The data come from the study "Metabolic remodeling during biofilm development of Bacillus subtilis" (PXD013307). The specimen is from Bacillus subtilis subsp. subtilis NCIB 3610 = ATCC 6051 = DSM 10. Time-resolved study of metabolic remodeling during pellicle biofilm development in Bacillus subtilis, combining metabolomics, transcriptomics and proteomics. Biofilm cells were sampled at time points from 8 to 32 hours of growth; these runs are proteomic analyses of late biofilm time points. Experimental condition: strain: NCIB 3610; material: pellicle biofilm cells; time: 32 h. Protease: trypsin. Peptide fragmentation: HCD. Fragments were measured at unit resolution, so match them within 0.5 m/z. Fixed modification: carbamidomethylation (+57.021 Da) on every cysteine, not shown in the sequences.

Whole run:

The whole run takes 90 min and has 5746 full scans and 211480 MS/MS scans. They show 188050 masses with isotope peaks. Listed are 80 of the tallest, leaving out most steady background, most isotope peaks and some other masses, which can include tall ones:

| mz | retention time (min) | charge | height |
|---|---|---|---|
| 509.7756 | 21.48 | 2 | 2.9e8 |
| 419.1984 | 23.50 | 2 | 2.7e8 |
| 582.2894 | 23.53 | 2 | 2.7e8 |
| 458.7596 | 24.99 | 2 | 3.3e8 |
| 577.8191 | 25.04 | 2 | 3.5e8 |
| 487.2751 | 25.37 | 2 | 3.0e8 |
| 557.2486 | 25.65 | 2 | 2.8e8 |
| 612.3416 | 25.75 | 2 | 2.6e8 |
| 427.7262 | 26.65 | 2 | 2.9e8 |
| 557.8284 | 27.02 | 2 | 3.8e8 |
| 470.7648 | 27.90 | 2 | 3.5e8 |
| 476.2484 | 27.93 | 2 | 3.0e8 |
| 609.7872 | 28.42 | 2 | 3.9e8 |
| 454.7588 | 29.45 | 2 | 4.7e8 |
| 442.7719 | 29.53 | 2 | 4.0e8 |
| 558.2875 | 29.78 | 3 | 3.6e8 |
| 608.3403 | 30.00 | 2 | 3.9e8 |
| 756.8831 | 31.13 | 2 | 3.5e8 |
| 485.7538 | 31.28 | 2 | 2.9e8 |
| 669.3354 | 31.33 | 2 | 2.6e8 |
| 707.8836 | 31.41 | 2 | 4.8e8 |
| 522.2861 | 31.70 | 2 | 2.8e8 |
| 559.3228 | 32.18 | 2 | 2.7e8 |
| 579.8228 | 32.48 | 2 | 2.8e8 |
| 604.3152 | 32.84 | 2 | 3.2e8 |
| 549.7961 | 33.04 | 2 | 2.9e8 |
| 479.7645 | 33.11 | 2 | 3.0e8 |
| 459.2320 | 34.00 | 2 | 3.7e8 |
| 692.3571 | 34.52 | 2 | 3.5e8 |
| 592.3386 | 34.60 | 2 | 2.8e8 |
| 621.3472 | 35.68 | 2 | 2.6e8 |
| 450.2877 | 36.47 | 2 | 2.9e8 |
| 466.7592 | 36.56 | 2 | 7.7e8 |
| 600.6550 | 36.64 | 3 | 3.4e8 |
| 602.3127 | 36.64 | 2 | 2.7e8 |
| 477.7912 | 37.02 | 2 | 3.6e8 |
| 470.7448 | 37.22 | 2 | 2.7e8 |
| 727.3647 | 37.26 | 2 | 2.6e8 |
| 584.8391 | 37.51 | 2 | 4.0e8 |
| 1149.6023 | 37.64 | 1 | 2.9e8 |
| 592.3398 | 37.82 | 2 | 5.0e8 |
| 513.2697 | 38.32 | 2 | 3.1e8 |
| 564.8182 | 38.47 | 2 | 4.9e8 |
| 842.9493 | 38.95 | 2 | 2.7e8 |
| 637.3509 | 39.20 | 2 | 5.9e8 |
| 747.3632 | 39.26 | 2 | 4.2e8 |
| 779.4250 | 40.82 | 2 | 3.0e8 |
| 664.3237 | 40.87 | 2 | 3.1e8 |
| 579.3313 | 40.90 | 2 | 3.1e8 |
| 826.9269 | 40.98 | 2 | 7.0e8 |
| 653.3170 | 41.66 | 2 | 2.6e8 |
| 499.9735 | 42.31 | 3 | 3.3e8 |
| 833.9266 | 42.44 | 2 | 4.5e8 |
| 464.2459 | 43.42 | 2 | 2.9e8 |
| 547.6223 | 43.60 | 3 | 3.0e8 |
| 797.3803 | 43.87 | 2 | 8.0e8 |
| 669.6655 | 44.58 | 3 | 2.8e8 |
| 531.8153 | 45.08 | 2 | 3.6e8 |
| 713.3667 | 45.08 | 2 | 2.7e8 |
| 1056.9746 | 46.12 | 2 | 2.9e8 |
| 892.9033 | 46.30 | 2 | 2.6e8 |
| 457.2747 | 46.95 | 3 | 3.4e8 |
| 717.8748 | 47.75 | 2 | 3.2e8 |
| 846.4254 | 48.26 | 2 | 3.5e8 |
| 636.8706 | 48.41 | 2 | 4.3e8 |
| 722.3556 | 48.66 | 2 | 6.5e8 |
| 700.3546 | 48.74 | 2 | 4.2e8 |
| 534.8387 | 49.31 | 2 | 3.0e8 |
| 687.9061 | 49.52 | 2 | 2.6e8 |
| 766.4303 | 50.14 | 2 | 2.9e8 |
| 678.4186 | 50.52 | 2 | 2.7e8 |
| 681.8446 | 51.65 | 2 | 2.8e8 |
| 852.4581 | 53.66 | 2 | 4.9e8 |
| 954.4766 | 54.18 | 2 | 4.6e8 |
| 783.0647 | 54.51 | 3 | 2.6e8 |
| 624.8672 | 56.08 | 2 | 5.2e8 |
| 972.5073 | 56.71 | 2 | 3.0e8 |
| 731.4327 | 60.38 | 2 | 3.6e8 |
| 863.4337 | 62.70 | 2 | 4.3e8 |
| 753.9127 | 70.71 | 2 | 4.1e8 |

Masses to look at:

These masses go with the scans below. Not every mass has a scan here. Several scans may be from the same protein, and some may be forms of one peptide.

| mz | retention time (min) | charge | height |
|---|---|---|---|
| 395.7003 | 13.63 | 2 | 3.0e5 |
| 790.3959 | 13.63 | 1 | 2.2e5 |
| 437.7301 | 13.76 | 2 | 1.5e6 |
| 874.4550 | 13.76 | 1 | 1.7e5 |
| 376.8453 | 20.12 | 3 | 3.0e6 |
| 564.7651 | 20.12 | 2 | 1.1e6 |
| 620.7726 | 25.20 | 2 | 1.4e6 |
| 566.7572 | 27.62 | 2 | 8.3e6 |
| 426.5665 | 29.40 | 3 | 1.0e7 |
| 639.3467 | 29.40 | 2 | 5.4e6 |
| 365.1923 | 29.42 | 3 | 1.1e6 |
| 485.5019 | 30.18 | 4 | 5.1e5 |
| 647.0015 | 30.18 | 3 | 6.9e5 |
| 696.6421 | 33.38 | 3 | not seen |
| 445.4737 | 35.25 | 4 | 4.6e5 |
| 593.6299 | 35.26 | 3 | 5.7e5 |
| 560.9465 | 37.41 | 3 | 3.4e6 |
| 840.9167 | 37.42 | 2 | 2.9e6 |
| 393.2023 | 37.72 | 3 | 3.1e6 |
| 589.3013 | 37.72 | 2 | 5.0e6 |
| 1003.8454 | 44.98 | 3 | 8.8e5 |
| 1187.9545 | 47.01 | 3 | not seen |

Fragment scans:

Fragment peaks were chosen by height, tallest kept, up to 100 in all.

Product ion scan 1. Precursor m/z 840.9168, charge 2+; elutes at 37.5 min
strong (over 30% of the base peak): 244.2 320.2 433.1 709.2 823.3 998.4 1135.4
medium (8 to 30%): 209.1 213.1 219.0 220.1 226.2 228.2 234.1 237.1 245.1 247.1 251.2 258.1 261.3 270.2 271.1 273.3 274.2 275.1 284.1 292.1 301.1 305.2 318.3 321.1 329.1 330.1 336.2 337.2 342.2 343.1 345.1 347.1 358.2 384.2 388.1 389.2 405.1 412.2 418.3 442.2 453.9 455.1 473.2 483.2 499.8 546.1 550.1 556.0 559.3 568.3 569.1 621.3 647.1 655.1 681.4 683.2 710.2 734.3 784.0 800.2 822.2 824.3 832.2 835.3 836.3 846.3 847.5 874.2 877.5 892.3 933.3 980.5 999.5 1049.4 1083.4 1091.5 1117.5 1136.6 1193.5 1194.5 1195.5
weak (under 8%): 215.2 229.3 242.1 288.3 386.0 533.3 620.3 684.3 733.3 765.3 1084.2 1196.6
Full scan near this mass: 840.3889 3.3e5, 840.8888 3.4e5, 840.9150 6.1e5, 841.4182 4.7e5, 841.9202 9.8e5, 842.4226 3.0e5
Annotation: 244.2 y2 +PK; 345.1 y3 +T; 734.3 y8; 835.3 y9 +T; 418.3 y9^2+; 998.4 y10 +Y; 499.8 y10^2+; 1135.4 y11 +H; 568.3 y11^2+; 681.4 y13^2+ +LL; 320.2 b3 +DGF; 433.1 b4 +L; 546.1 b5 +L; 683.2 b6 +H; 846.3 b7 +Y; 384.2 y4-H2O; 1117.5 y11-H2O; 292.1 a3; 405.1 a4; 684.3 b6 isotope; 836.3 y9 isotope; 999.5 y10 isotope; 1136.6 y11 isotope
Candidate: DGFLLHYTSGSTGTPK [99%]

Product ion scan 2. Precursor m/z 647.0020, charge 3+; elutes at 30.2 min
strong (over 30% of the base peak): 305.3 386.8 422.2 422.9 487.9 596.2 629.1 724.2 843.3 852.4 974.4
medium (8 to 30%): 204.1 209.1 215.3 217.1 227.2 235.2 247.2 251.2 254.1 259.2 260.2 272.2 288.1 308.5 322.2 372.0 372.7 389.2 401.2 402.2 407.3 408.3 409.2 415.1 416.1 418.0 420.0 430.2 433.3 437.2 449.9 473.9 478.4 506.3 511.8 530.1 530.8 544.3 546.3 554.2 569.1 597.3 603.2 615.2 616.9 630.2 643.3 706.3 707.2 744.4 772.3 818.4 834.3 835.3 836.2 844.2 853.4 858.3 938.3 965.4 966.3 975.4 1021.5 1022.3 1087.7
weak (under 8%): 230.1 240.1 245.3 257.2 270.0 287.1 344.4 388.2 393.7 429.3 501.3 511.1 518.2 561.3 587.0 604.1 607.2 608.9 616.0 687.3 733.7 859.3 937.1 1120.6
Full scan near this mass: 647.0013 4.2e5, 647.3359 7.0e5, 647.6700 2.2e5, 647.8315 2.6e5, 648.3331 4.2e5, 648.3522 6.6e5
Annotation: 204.1 y2 +GK; 305.3 y3 +T; 433.3 y4 +Q; 596.2 y5 +Y; 724.2 y6 +Q; 852.4 y7 +Q; 965.4 y8 +I; 270.0 b3 +GVL; 407.3 b4 +H; 506.3 b5 +V; 643.3 b6 +H; 322.2 b6^2+; 772.3 b7 +E; 386.8 b7^2+; 843.3 b8 +A; 422.2 b8^2+; 974.4 b9 +M; 487.9 b9^2+; 544.3 b10^2+ +I; 287.1 y3-H2O; 288.1 y3-NH3; 415.1 y4-H2O; 707.2 y6-NH3; 834.3 y7-H2O; 389.2 b4-H2O; 835.3 y14^2+ or y7-NH3; 597.3 y5 isotope; 844.2 b8 isotope; 853.4 y7 isotope; 966.3 y8 isotope; 975.4 b9 isotope
Candidate: GVLHVHEAMIQQYQTGK [99%]

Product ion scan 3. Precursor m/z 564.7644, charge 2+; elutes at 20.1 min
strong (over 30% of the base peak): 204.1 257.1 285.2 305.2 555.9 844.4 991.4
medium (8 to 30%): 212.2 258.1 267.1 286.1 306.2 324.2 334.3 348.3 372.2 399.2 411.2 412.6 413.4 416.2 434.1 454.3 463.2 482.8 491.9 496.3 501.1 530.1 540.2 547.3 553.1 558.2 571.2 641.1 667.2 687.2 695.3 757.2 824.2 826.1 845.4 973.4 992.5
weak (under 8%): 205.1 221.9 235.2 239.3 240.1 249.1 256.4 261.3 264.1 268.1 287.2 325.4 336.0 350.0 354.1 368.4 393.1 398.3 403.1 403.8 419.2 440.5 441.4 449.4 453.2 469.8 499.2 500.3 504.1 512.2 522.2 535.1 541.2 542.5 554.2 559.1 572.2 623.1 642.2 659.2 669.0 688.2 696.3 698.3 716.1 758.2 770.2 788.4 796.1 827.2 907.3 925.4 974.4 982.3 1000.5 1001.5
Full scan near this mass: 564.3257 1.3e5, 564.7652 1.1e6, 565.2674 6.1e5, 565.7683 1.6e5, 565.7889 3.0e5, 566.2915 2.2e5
Annotation: 204.1 y2 +GK; 305.2 y3 +T; 434.1 y4 +E; 571.2 y5 +H; 757.2 y6 +W; 844.4 y7 +S; 991.4 y8 +F; 496.3 y8^2+; 285.2 b2 +HF; 372.2 b3 +S; 558.2 b4 +W; 695.3 b5 +H; 824.2 b6 +E; 925.4 b7 +T; 982.3 b8 +G; 491.9 b8^2+; 416.2 y4-H2O; 553.1 y5-H2O; 973.4 y8-H2O; 267.1 b2-H2O; 354.1 b3-H2O; 540.2 b4-H2O; 907.3 b7-H2O; 257.1 a2; 555.9 precursor-H2O^2+; 541.2 b4-H2O isotope; 559.1 b4 isotope; 572.2 y5 isotope; 696.3 b5 isotope; 758.2 y6 isotope; 845.4 y7 isotope; 992.5 y8 isotope
Candidate: HFSWHETGK [99%]

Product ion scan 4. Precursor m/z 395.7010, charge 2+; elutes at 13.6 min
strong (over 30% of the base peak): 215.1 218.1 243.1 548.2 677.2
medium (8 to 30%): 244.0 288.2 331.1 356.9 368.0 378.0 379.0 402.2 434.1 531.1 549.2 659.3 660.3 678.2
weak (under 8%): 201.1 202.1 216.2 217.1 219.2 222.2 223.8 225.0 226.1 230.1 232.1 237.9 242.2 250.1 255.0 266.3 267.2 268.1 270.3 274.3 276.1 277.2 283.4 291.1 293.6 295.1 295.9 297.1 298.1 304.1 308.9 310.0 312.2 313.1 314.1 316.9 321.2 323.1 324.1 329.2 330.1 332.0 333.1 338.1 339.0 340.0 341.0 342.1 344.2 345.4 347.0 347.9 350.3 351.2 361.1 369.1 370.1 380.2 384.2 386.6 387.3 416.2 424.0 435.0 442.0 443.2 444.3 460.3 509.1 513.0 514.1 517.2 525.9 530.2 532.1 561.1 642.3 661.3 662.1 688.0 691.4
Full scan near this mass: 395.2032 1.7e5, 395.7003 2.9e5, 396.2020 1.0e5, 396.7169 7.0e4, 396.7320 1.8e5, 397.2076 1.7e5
Annotation: 218.1 y2 +AK; 347.0 y3 +E; 434.1 y4 +S; 548.2 y5 +N; 677.2 y6 +E; 243.1 b2 +LE; 530.2 y5-H2O; 531.1 y5-NH3; 659.3 y6-H2O; 215.1 a2; 435.0 y4 isotope; 532.1 y5-NH3 isotope; 549.2 y5 isotope; 678.2 y6 isotope
Candidate: LENSEAK [95%]

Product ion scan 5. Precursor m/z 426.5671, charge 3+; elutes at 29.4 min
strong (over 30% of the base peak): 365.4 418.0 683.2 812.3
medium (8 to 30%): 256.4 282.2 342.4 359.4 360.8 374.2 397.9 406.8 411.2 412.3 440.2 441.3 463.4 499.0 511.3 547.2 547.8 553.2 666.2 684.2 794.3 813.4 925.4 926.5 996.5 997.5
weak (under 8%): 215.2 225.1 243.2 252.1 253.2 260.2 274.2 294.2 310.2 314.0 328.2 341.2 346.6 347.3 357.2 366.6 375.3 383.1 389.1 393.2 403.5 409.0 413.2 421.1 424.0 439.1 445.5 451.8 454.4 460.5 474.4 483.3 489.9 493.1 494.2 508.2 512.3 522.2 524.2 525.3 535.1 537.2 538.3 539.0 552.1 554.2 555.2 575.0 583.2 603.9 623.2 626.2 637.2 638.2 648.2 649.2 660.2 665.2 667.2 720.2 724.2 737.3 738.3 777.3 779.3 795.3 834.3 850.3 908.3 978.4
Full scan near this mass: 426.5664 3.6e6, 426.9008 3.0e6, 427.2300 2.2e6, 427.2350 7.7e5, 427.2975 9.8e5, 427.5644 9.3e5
Annotation: 260.2 y2 +LK; 374.2 y3 +N; 511.3 y4 +H; 626.2 y5 +D; 683.2 y6 +G; 342.4 y6^2+; 812.3 y7 +E; 406.8 y7^2+; 925.4 y8 +I; 463.4 y8^2+; 996.5 y9 +A; 499.0 y9^2+; 547.2 y10^2+ +P; 365.4 y10^3+; 282.2 b3 +ALP; 794.3 y7-H2O; 512.3 y4 isotope; 684.2 y6 isotope; 813.4 y7 isotope; 926.5 y8 isotope; 997.5 y9 isotope
Candidate: ALPAIEGDHNLK [99%]

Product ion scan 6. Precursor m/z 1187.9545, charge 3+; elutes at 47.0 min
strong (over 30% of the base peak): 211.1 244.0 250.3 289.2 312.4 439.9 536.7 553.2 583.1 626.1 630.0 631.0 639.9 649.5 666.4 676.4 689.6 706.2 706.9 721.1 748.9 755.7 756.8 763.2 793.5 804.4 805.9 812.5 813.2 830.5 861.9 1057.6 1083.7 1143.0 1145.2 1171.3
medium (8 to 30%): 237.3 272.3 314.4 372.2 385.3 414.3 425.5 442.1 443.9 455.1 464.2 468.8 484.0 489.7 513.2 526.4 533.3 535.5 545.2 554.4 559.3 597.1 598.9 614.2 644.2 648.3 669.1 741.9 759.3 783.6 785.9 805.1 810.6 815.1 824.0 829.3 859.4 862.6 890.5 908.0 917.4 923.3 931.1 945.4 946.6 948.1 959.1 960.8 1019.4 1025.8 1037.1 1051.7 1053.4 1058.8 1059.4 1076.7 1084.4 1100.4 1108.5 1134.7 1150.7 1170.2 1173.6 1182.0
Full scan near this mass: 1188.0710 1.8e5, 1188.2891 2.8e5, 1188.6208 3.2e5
Annotation: 289.2 y3 +AAK; 533.3 y5 +DE; 923.3 y8 +INY; 211.1 b2 +IP; 553.2 b5 +VDK; 666.4 b6 +L; 639.9 b11^2+; 689.6 b12^2+ +V; 812.5 b14^2+ +FV; 861.9 b15^2+ +V; 890.5 b16^2+ +G; 1083.7 b20^2+
Candidate: IPVDKLPHLQHVFVVGGEAESGTNIINYDEAAK isolated at M+1 [98%]

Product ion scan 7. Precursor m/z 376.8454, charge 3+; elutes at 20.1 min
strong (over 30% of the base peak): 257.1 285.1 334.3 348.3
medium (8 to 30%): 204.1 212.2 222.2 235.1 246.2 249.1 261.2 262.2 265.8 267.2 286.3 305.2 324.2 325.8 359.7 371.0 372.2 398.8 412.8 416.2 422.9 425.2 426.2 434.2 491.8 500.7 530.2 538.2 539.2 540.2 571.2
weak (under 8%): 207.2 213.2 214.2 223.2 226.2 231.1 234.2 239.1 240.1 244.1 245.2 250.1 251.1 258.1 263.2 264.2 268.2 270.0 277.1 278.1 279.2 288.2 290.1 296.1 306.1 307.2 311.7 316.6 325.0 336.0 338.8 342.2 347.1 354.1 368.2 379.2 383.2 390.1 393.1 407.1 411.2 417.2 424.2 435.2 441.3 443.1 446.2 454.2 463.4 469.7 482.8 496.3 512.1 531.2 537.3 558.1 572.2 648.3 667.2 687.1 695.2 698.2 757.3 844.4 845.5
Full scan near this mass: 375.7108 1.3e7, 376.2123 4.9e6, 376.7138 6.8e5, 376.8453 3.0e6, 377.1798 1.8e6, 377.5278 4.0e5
Same neutral mass as scan 3, at another charge and at about the same time. Recurring here: scan 3's b5, b8^2+, y2, y3, y4, y5, y6 and y7.
Annotation: 204.1 y2 +GK; 305.2 y3 +T; 434.2 y4 +E; 571.2 y5 +H; 757.3 y6 +W; 844.4 y7 +S; 422.9 y7^2+; 285.1 b2 +HF; 558.1 b4 +SW; 695.2 b5 +H; 348.3 b5^2+; 412.8 b6^2+ +E; 491.8 b8^2+ +TG; 416.2 y4-H2O; 267.2 b2-H2O; 354.1 b3-H2O; 257.1 a2; 435.2 y4 isotope; 572.2 y5 isotope
Candidate: HFSWHETGK [99%]

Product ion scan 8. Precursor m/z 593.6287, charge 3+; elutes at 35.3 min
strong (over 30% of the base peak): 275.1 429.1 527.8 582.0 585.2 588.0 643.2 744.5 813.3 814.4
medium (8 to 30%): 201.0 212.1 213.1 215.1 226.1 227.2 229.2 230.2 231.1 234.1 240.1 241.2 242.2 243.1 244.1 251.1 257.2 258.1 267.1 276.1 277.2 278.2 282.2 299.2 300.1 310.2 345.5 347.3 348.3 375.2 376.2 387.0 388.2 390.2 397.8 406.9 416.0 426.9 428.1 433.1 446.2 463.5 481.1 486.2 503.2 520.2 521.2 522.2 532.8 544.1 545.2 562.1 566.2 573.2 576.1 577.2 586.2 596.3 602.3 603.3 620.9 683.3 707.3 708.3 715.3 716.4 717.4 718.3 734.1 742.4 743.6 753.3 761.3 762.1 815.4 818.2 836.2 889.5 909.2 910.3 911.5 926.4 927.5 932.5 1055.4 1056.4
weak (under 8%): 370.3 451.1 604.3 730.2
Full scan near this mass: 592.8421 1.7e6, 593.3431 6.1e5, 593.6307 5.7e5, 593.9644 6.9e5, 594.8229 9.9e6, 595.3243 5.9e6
Annotation: 275.1 y2 +KK; 390.2 y3 +D; 707.3 y5 +WM; 836.2 y6 +E; 532.8 y8^2+ +DI; 761.3 y12^2+; 446.2 b4; 602.3 b5 +R; 715.3 b6 +L; 416.0 b7^2+ +D; 240.1 b2-H2O; 428.1 b4-H2O; 429.1 b4-NH3; 585.2 b5-NH3; 527.8 b9-H2O^2+; 230.2 a2; 588.0 precursor-H2O^3+; 586.2 b5-NH3 isotope
Candidate: QESTRLDIEWMDKK [95%]

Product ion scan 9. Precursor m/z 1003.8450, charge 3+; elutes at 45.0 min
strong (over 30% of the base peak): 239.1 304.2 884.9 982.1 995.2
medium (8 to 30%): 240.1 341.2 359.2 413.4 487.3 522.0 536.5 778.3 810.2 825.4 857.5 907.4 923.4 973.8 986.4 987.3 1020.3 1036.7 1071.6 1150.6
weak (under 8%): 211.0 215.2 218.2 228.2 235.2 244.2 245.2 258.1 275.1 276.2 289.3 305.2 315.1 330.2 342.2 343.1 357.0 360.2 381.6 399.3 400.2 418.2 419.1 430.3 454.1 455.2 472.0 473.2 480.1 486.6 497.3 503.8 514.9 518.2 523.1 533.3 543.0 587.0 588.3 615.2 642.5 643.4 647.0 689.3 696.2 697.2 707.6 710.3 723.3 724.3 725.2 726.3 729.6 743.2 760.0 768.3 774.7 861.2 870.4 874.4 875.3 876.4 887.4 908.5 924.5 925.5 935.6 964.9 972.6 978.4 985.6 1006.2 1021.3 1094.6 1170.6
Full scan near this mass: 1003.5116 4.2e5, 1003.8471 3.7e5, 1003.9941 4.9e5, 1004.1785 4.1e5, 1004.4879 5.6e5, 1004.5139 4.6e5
Annotation: 218.2 y2 +AK; 289.3 y3 +A; 418.2 y4 +E; 533.3 y5 +D; 696.2 y6 +Y; 810.2 y7 +N; 923.4 y8 +I; 1036.7 y9 +I; 1150.6 y10 +N; 211.0 b2 +LP; 726.3 b6; 825.4 b7 +V; 413.4 b7^2+; 972.6 b8 +F; 487.3 b8^2+; 1071.6 b9 +V; 536.5 b9^2+; 1170.6 b10 +V; 907.4 b25^3+; 924.5 y8 isotope
Candidate: LPHLQHVFVVGGEAESGTNIINYDEAAK isolated at M+1 [98%]

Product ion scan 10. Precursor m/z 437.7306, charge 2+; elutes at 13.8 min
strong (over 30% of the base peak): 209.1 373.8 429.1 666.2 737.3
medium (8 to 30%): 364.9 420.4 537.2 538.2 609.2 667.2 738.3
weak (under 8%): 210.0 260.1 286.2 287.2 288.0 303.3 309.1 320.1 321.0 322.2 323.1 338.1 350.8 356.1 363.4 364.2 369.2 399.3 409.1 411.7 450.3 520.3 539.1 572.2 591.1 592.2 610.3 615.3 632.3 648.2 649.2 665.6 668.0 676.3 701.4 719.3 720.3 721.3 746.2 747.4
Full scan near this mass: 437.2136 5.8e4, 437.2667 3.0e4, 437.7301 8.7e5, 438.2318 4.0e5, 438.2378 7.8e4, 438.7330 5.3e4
Annotation: 450.3 y3 +FRK; 537.2 y4 +S; 666.2 y5 +E; 737.3 y6 +A; 209.1 b2 +HA; 338.1 b3 +E; 572.2 b5 +SF; 364.9 b6^2+ +R; 286.2 y2-NH3; 520.3 y4-NH3; 649.2 y5-NH3; 719.3 y6-H2O; 320.1 b3-H2O; 429.1 precursor-H2O^2+; 667.2 y5 isotope; 738.3 y6 isotope
Candidate: HAESFRK [99%]

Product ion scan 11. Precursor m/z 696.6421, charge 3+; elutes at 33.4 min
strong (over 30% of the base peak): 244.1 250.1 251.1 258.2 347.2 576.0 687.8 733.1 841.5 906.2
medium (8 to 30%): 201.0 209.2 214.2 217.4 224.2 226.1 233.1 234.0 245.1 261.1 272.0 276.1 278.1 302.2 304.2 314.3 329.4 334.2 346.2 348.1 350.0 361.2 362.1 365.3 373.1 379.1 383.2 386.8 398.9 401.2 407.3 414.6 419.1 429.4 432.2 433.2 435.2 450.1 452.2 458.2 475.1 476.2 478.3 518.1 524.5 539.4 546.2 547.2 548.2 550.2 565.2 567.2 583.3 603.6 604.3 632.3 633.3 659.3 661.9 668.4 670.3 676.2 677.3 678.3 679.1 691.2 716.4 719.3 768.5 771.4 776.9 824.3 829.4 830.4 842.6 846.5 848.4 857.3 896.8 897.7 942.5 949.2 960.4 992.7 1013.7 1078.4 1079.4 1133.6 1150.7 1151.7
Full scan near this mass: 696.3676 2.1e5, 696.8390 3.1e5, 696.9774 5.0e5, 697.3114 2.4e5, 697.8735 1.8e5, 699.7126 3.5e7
Annotation: 276.1 y2 +EK; 347.2 y3 +A; 476.2 y4 +E; 733.1 y6 +WA; 848.4 y7 +D; 776.9 y12^2+; 841.5 y13^2+ +E; 906.2 y14^2+ +E; 278.1 b2 +NY; 678.3 b10^2+; 771.4 b11^2+ +W; 250.1 a2; 379.1 a3; 547.2 y5 or b8^2+
Candidate: NYEETYRHFDWAEAEK [99%]

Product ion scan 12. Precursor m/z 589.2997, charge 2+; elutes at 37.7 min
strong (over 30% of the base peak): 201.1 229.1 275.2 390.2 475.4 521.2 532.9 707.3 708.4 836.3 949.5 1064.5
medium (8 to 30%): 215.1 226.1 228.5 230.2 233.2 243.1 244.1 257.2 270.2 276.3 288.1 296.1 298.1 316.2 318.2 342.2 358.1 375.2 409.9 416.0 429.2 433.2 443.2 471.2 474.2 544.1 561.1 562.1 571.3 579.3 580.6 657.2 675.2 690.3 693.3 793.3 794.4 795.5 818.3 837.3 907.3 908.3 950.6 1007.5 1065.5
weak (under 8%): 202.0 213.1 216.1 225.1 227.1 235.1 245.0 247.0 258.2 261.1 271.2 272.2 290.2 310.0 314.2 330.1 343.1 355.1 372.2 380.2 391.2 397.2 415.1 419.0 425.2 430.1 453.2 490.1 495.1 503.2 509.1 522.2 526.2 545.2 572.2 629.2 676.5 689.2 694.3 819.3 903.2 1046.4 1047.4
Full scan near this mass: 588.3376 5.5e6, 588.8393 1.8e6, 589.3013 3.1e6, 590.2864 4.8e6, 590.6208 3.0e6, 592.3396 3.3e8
Relative to scan 8, the neutral mass is about 601.28 Da lighter. Shared peaks include scan 8's y2, y3, y5, y6 and y8^2+.
Annotation: 275.2 y2 +KK; 390.2 y3 +D; 521.2 y4 +M; 261.1 y4^2+; 707.3 y5 +W; 836.3 y6 +E; 949.5 y7 +I; 475.4 y7^2+; 1064.5 y8 +D; 532.9 y8^2+; 229.1 b2 +LD; 342.2 b3 +I; 471.2 b4 +E; 657.2 b5 +W; 257.2 y2-H2O; 372.2 y3-H2O; 503.2 y4-H2O; 689.2 y5-H2O; 690.3 y5-NH3; 1046.4 y8-H2O; 453.2 b4-H2O; 201.1 a2; 314.2 a3; 443.2 a4; 391.2 y3 isotope; 522.2 y4 isotope; 708.4 y5 isotope; 837.3 y6 isotope; 950.6 y7 isotope; 1065.5 y8 isotope
Candidate: LDIEWMDKK [99%]

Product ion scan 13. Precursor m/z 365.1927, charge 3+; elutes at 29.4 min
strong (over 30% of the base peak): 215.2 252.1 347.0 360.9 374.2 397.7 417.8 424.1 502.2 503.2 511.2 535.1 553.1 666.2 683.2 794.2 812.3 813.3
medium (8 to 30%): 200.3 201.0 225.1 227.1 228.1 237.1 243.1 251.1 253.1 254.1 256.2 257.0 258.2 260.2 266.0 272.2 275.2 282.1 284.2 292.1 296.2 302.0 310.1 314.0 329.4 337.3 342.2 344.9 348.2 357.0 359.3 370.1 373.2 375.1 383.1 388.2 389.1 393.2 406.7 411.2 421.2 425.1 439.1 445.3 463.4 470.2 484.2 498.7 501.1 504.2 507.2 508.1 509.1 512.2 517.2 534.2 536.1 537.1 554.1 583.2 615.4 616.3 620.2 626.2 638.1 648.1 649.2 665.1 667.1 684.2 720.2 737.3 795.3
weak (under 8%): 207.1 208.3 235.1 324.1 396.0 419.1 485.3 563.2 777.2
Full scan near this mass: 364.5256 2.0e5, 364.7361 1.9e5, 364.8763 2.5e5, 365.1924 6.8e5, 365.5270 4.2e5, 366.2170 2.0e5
Compared with scan 5, the neutral mass is about 184.12 Da lighter. The two peak together, so the shorter may have broken off the longer in the ion source. Shared peaks include that scan's y4, y5, y6, y6^2+, y7, y7^2+, y8^2+ and y9^2+.
Annotation: 260.2 y2 +LK; 374.2 y3 +N; 511.2 y4 +H; 626.2 y5 +D; 683.2 y6 +G; 342.2 y6^2+; 812.3 y7 +E; 406.7 y7^2+; 463.4 y8^2+ +I; 498.7 y9^2+ +A; 282.1 b3 +PAI; 411.2 b4 +E; 583.2 b6 +GD; 292.1 b6^2+; 720.2 b7 +H; 360.9 b7^2+; 417.8 b8^2+ +N; 393.2 b4-H2O; 375.1 y3 isotope; 512.2 y4 isotope; 684.2 y6 isotope; 813.3 y7 isotope
Candidate: PAIEGDHNLK [99%]

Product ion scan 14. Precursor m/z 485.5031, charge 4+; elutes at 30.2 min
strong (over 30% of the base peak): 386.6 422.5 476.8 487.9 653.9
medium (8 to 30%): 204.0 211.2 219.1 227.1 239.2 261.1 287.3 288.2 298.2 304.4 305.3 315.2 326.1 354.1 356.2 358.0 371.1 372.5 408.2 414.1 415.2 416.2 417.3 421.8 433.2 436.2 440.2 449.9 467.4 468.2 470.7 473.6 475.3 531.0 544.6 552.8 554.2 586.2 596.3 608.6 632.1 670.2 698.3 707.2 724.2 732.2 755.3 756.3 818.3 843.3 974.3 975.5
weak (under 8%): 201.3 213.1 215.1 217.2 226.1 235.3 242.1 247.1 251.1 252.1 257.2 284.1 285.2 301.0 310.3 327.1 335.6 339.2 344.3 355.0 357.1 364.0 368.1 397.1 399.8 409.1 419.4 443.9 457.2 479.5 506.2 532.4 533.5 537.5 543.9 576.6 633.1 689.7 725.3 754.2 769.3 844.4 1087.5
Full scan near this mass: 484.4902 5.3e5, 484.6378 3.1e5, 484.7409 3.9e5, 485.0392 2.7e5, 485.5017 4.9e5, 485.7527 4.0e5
The same neutral mass as scan 2, in a different charge state and at about the same time. The peaks in common include scan 2's b9, b9^2+, b10^2+, y2, y3, y4, y5 and y6.
Annotation: 204.0 y2 +GK; 305.3 y3 +T; 433.2 y4 +Q; 596.3 y5 +Y; 724.2 y6 +Q; 506.2 b5; 386.6 b7^2+ +HE; 843.3 b8 +A; 422.5 b8^2+; 974.3 b9 +M; 487.9 b9^2+; 1087.5 b10 +I; 544.6 b10^2+; 608.6 b11^2+ +Q; 818.3 b14^2+ +QYQ; 415.2 y4-H2O; 416.2 y4-NH3; 707.2 y6-NH3; 242.1 a3; 725.3 y6 isotope; 844.4 b8 isotope; 975.5 b9 isotope
Candidate: GVLHVHEAMIQQYQTGK [99%]

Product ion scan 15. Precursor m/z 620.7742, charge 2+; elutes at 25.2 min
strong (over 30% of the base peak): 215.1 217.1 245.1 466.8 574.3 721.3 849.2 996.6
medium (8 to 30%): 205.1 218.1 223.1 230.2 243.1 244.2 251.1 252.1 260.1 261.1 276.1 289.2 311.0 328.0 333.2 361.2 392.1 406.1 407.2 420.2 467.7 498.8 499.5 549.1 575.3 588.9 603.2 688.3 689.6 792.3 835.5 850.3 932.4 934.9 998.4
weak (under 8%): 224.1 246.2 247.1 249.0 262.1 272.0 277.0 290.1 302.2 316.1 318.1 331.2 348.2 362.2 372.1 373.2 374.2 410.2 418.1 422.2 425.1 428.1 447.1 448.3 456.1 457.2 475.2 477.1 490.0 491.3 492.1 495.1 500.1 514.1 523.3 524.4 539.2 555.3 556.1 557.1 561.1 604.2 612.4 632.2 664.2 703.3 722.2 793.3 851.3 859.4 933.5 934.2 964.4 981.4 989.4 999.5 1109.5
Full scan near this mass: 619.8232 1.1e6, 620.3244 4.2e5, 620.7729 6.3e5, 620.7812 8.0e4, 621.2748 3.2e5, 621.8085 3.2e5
Annotation: 289.2 y3 +AAK; 420.2 y4 +M; 549.1 y5 +E; 721.3 y7 +GD; 361.2 y7^2+; 792.3 y8 +A; 849.2 y9 +G; 996.6 y10 +M[Oxidation]; 498.8 y10^2+; 1109.5 y11 +L; 245.1 b2 +ML; 392.1 b3 +M[Oxidation]; 703.3 y7-H2O; 217.1 a2; 722.2 y7 isotope; 850.3 y9 isotope
Candidate: MLM[Oxidation]GAGDEMAAK [99%]

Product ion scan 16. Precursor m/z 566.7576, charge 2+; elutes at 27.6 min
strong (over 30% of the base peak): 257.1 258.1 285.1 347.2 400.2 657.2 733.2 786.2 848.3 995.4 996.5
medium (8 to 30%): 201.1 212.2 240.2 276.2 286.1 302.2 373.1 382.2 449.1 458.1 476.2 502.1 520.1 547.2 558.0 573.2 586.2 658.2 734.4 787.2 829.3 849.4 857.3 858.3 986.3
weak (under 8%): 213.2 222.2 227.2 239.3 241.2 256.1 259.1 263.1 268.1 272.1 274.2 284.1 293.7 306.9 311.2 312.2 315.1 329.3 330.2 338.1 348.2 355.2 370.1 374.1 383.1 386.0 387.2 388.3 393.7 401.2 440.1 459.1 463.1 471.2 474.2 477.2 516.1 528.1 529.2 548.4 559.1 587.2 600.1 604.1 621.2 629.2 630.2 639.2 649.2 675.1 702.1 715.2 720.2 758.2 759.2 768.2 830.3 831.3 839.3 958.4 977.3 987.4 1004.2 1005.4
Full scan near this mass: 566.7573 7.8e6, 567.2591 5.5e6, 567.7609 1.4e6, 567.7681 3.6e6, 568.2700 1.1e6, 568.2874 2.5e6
Relative to scan 11, this peptide measures about 955.40 Da lighter. Recurring here: that scan's y2, y3, y4, y6 and y7.
Annotation: 276.2 y2 +EK; 347.2 y3 +A; 476.2 y4 +E; 547.2 y5 +A; 733.2 y6 +W; 848.3 y7 +D; 995.4 y8 +F; 285.1 b2 +HF; 400.2 b3 +D; 586.2 b4 +W; 657.2 b5 +A; 786.2 b6 +E; 857.3 b7 +A; 986.3 b8 +E; 458.1 y4-H2O; 382.2 b3-H2O; 639.2 b5-H2O; 768.2 b6-H2O; 839.3 b7-H2O; 257.1 a2; 829.3 a7; 958.4 a8; 558.0 precursor-H2O^2+; 383.1 b3-H2O isotope; 401.2 b3 isotope; 477.2 y4 isotope; 548.4 y5 isotope; 587.2 b4 isotope; 658.2 b5 isotope; 734.4 y6 isotope; 787.2 b6 isotope; 849.4 y7 isotope; 858.3 b7 isotope; 987.4 b8 isotope; 996.5 y8 isotope
Candidate: HFDWAEAEK [99%]

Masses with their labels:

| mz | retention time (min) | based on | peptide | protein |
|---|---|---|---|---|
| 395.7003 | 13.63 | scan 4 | LENSEAK | acsA |
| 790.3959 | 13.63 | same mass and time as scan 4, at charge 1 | LENSEAK | acsA |
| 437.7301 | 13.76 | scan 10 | HAESFRK | acsA |
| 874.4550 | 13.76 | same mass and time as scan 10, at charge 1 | HAESFRK | acsA |
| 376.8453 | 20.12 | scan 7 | HFSWHETGK | acsA |
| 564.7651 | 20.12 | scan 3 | HFSWHETGK | acsA |
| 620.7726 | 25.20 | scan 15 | MLM[Oxidation]GAGDEMAAK | acsA |
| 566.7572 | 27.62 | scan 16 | HFDWAEAEK | acsA |
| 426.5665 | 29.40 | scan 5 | ALPAIEGDHNLK | acsA |
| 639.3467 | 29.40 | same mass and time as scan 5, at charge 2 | ALPAIEGDHNLK | acsA |
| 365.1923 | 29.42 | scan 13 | PAIEGDHNLK | acsA |
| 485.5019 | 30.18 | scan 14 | GVLHVHEAMIQQYQTGK | acsA |
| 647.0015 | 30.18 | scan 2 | GVLHVHEAMIQQYQTGK | acsA |
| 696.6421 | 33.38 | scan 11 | NYEETYRHFDWAEAEK | acsA |
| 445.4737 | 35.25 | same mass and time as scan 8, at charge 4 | QESTRLDIEWMDKK | acsA |
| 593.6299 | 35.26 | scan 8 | QESTRLDIEWMDKK | acsA |
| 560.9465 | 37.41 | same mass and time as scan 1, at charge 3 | DGFLLHYTSGSTGTPK | acsA |
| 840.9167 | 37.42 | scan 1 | DGFLLHYTSGSTGTPK | acsA |
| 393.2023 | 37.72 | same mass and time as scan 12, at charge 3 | LDIEWMDKK | acsA |
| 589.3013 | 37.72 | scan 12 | LDIEWMDKK | acsA |
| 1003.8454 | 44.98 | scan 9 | LPHLQHVFVVGGEAESGTNIINYDEAAK isolated at M+1 | acsA |
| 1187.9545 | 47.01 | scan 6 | IPVDKLPHLQHVFVVGGEAESGTNIINYDEAAK isolated at M+1 | acsA |

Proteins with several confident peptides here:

- Scans 1, 2, 3, 4, 5, 6, 7, 8, 9, 10, 11, 12, 13, 14, 15 and 16: 14 peptides of Acetyl-coenzyme A synthetase (acsA, P39062). These scans cover residues 5-41, 52-58, 142-148, 160-239 and 309-320 of its 572 residues.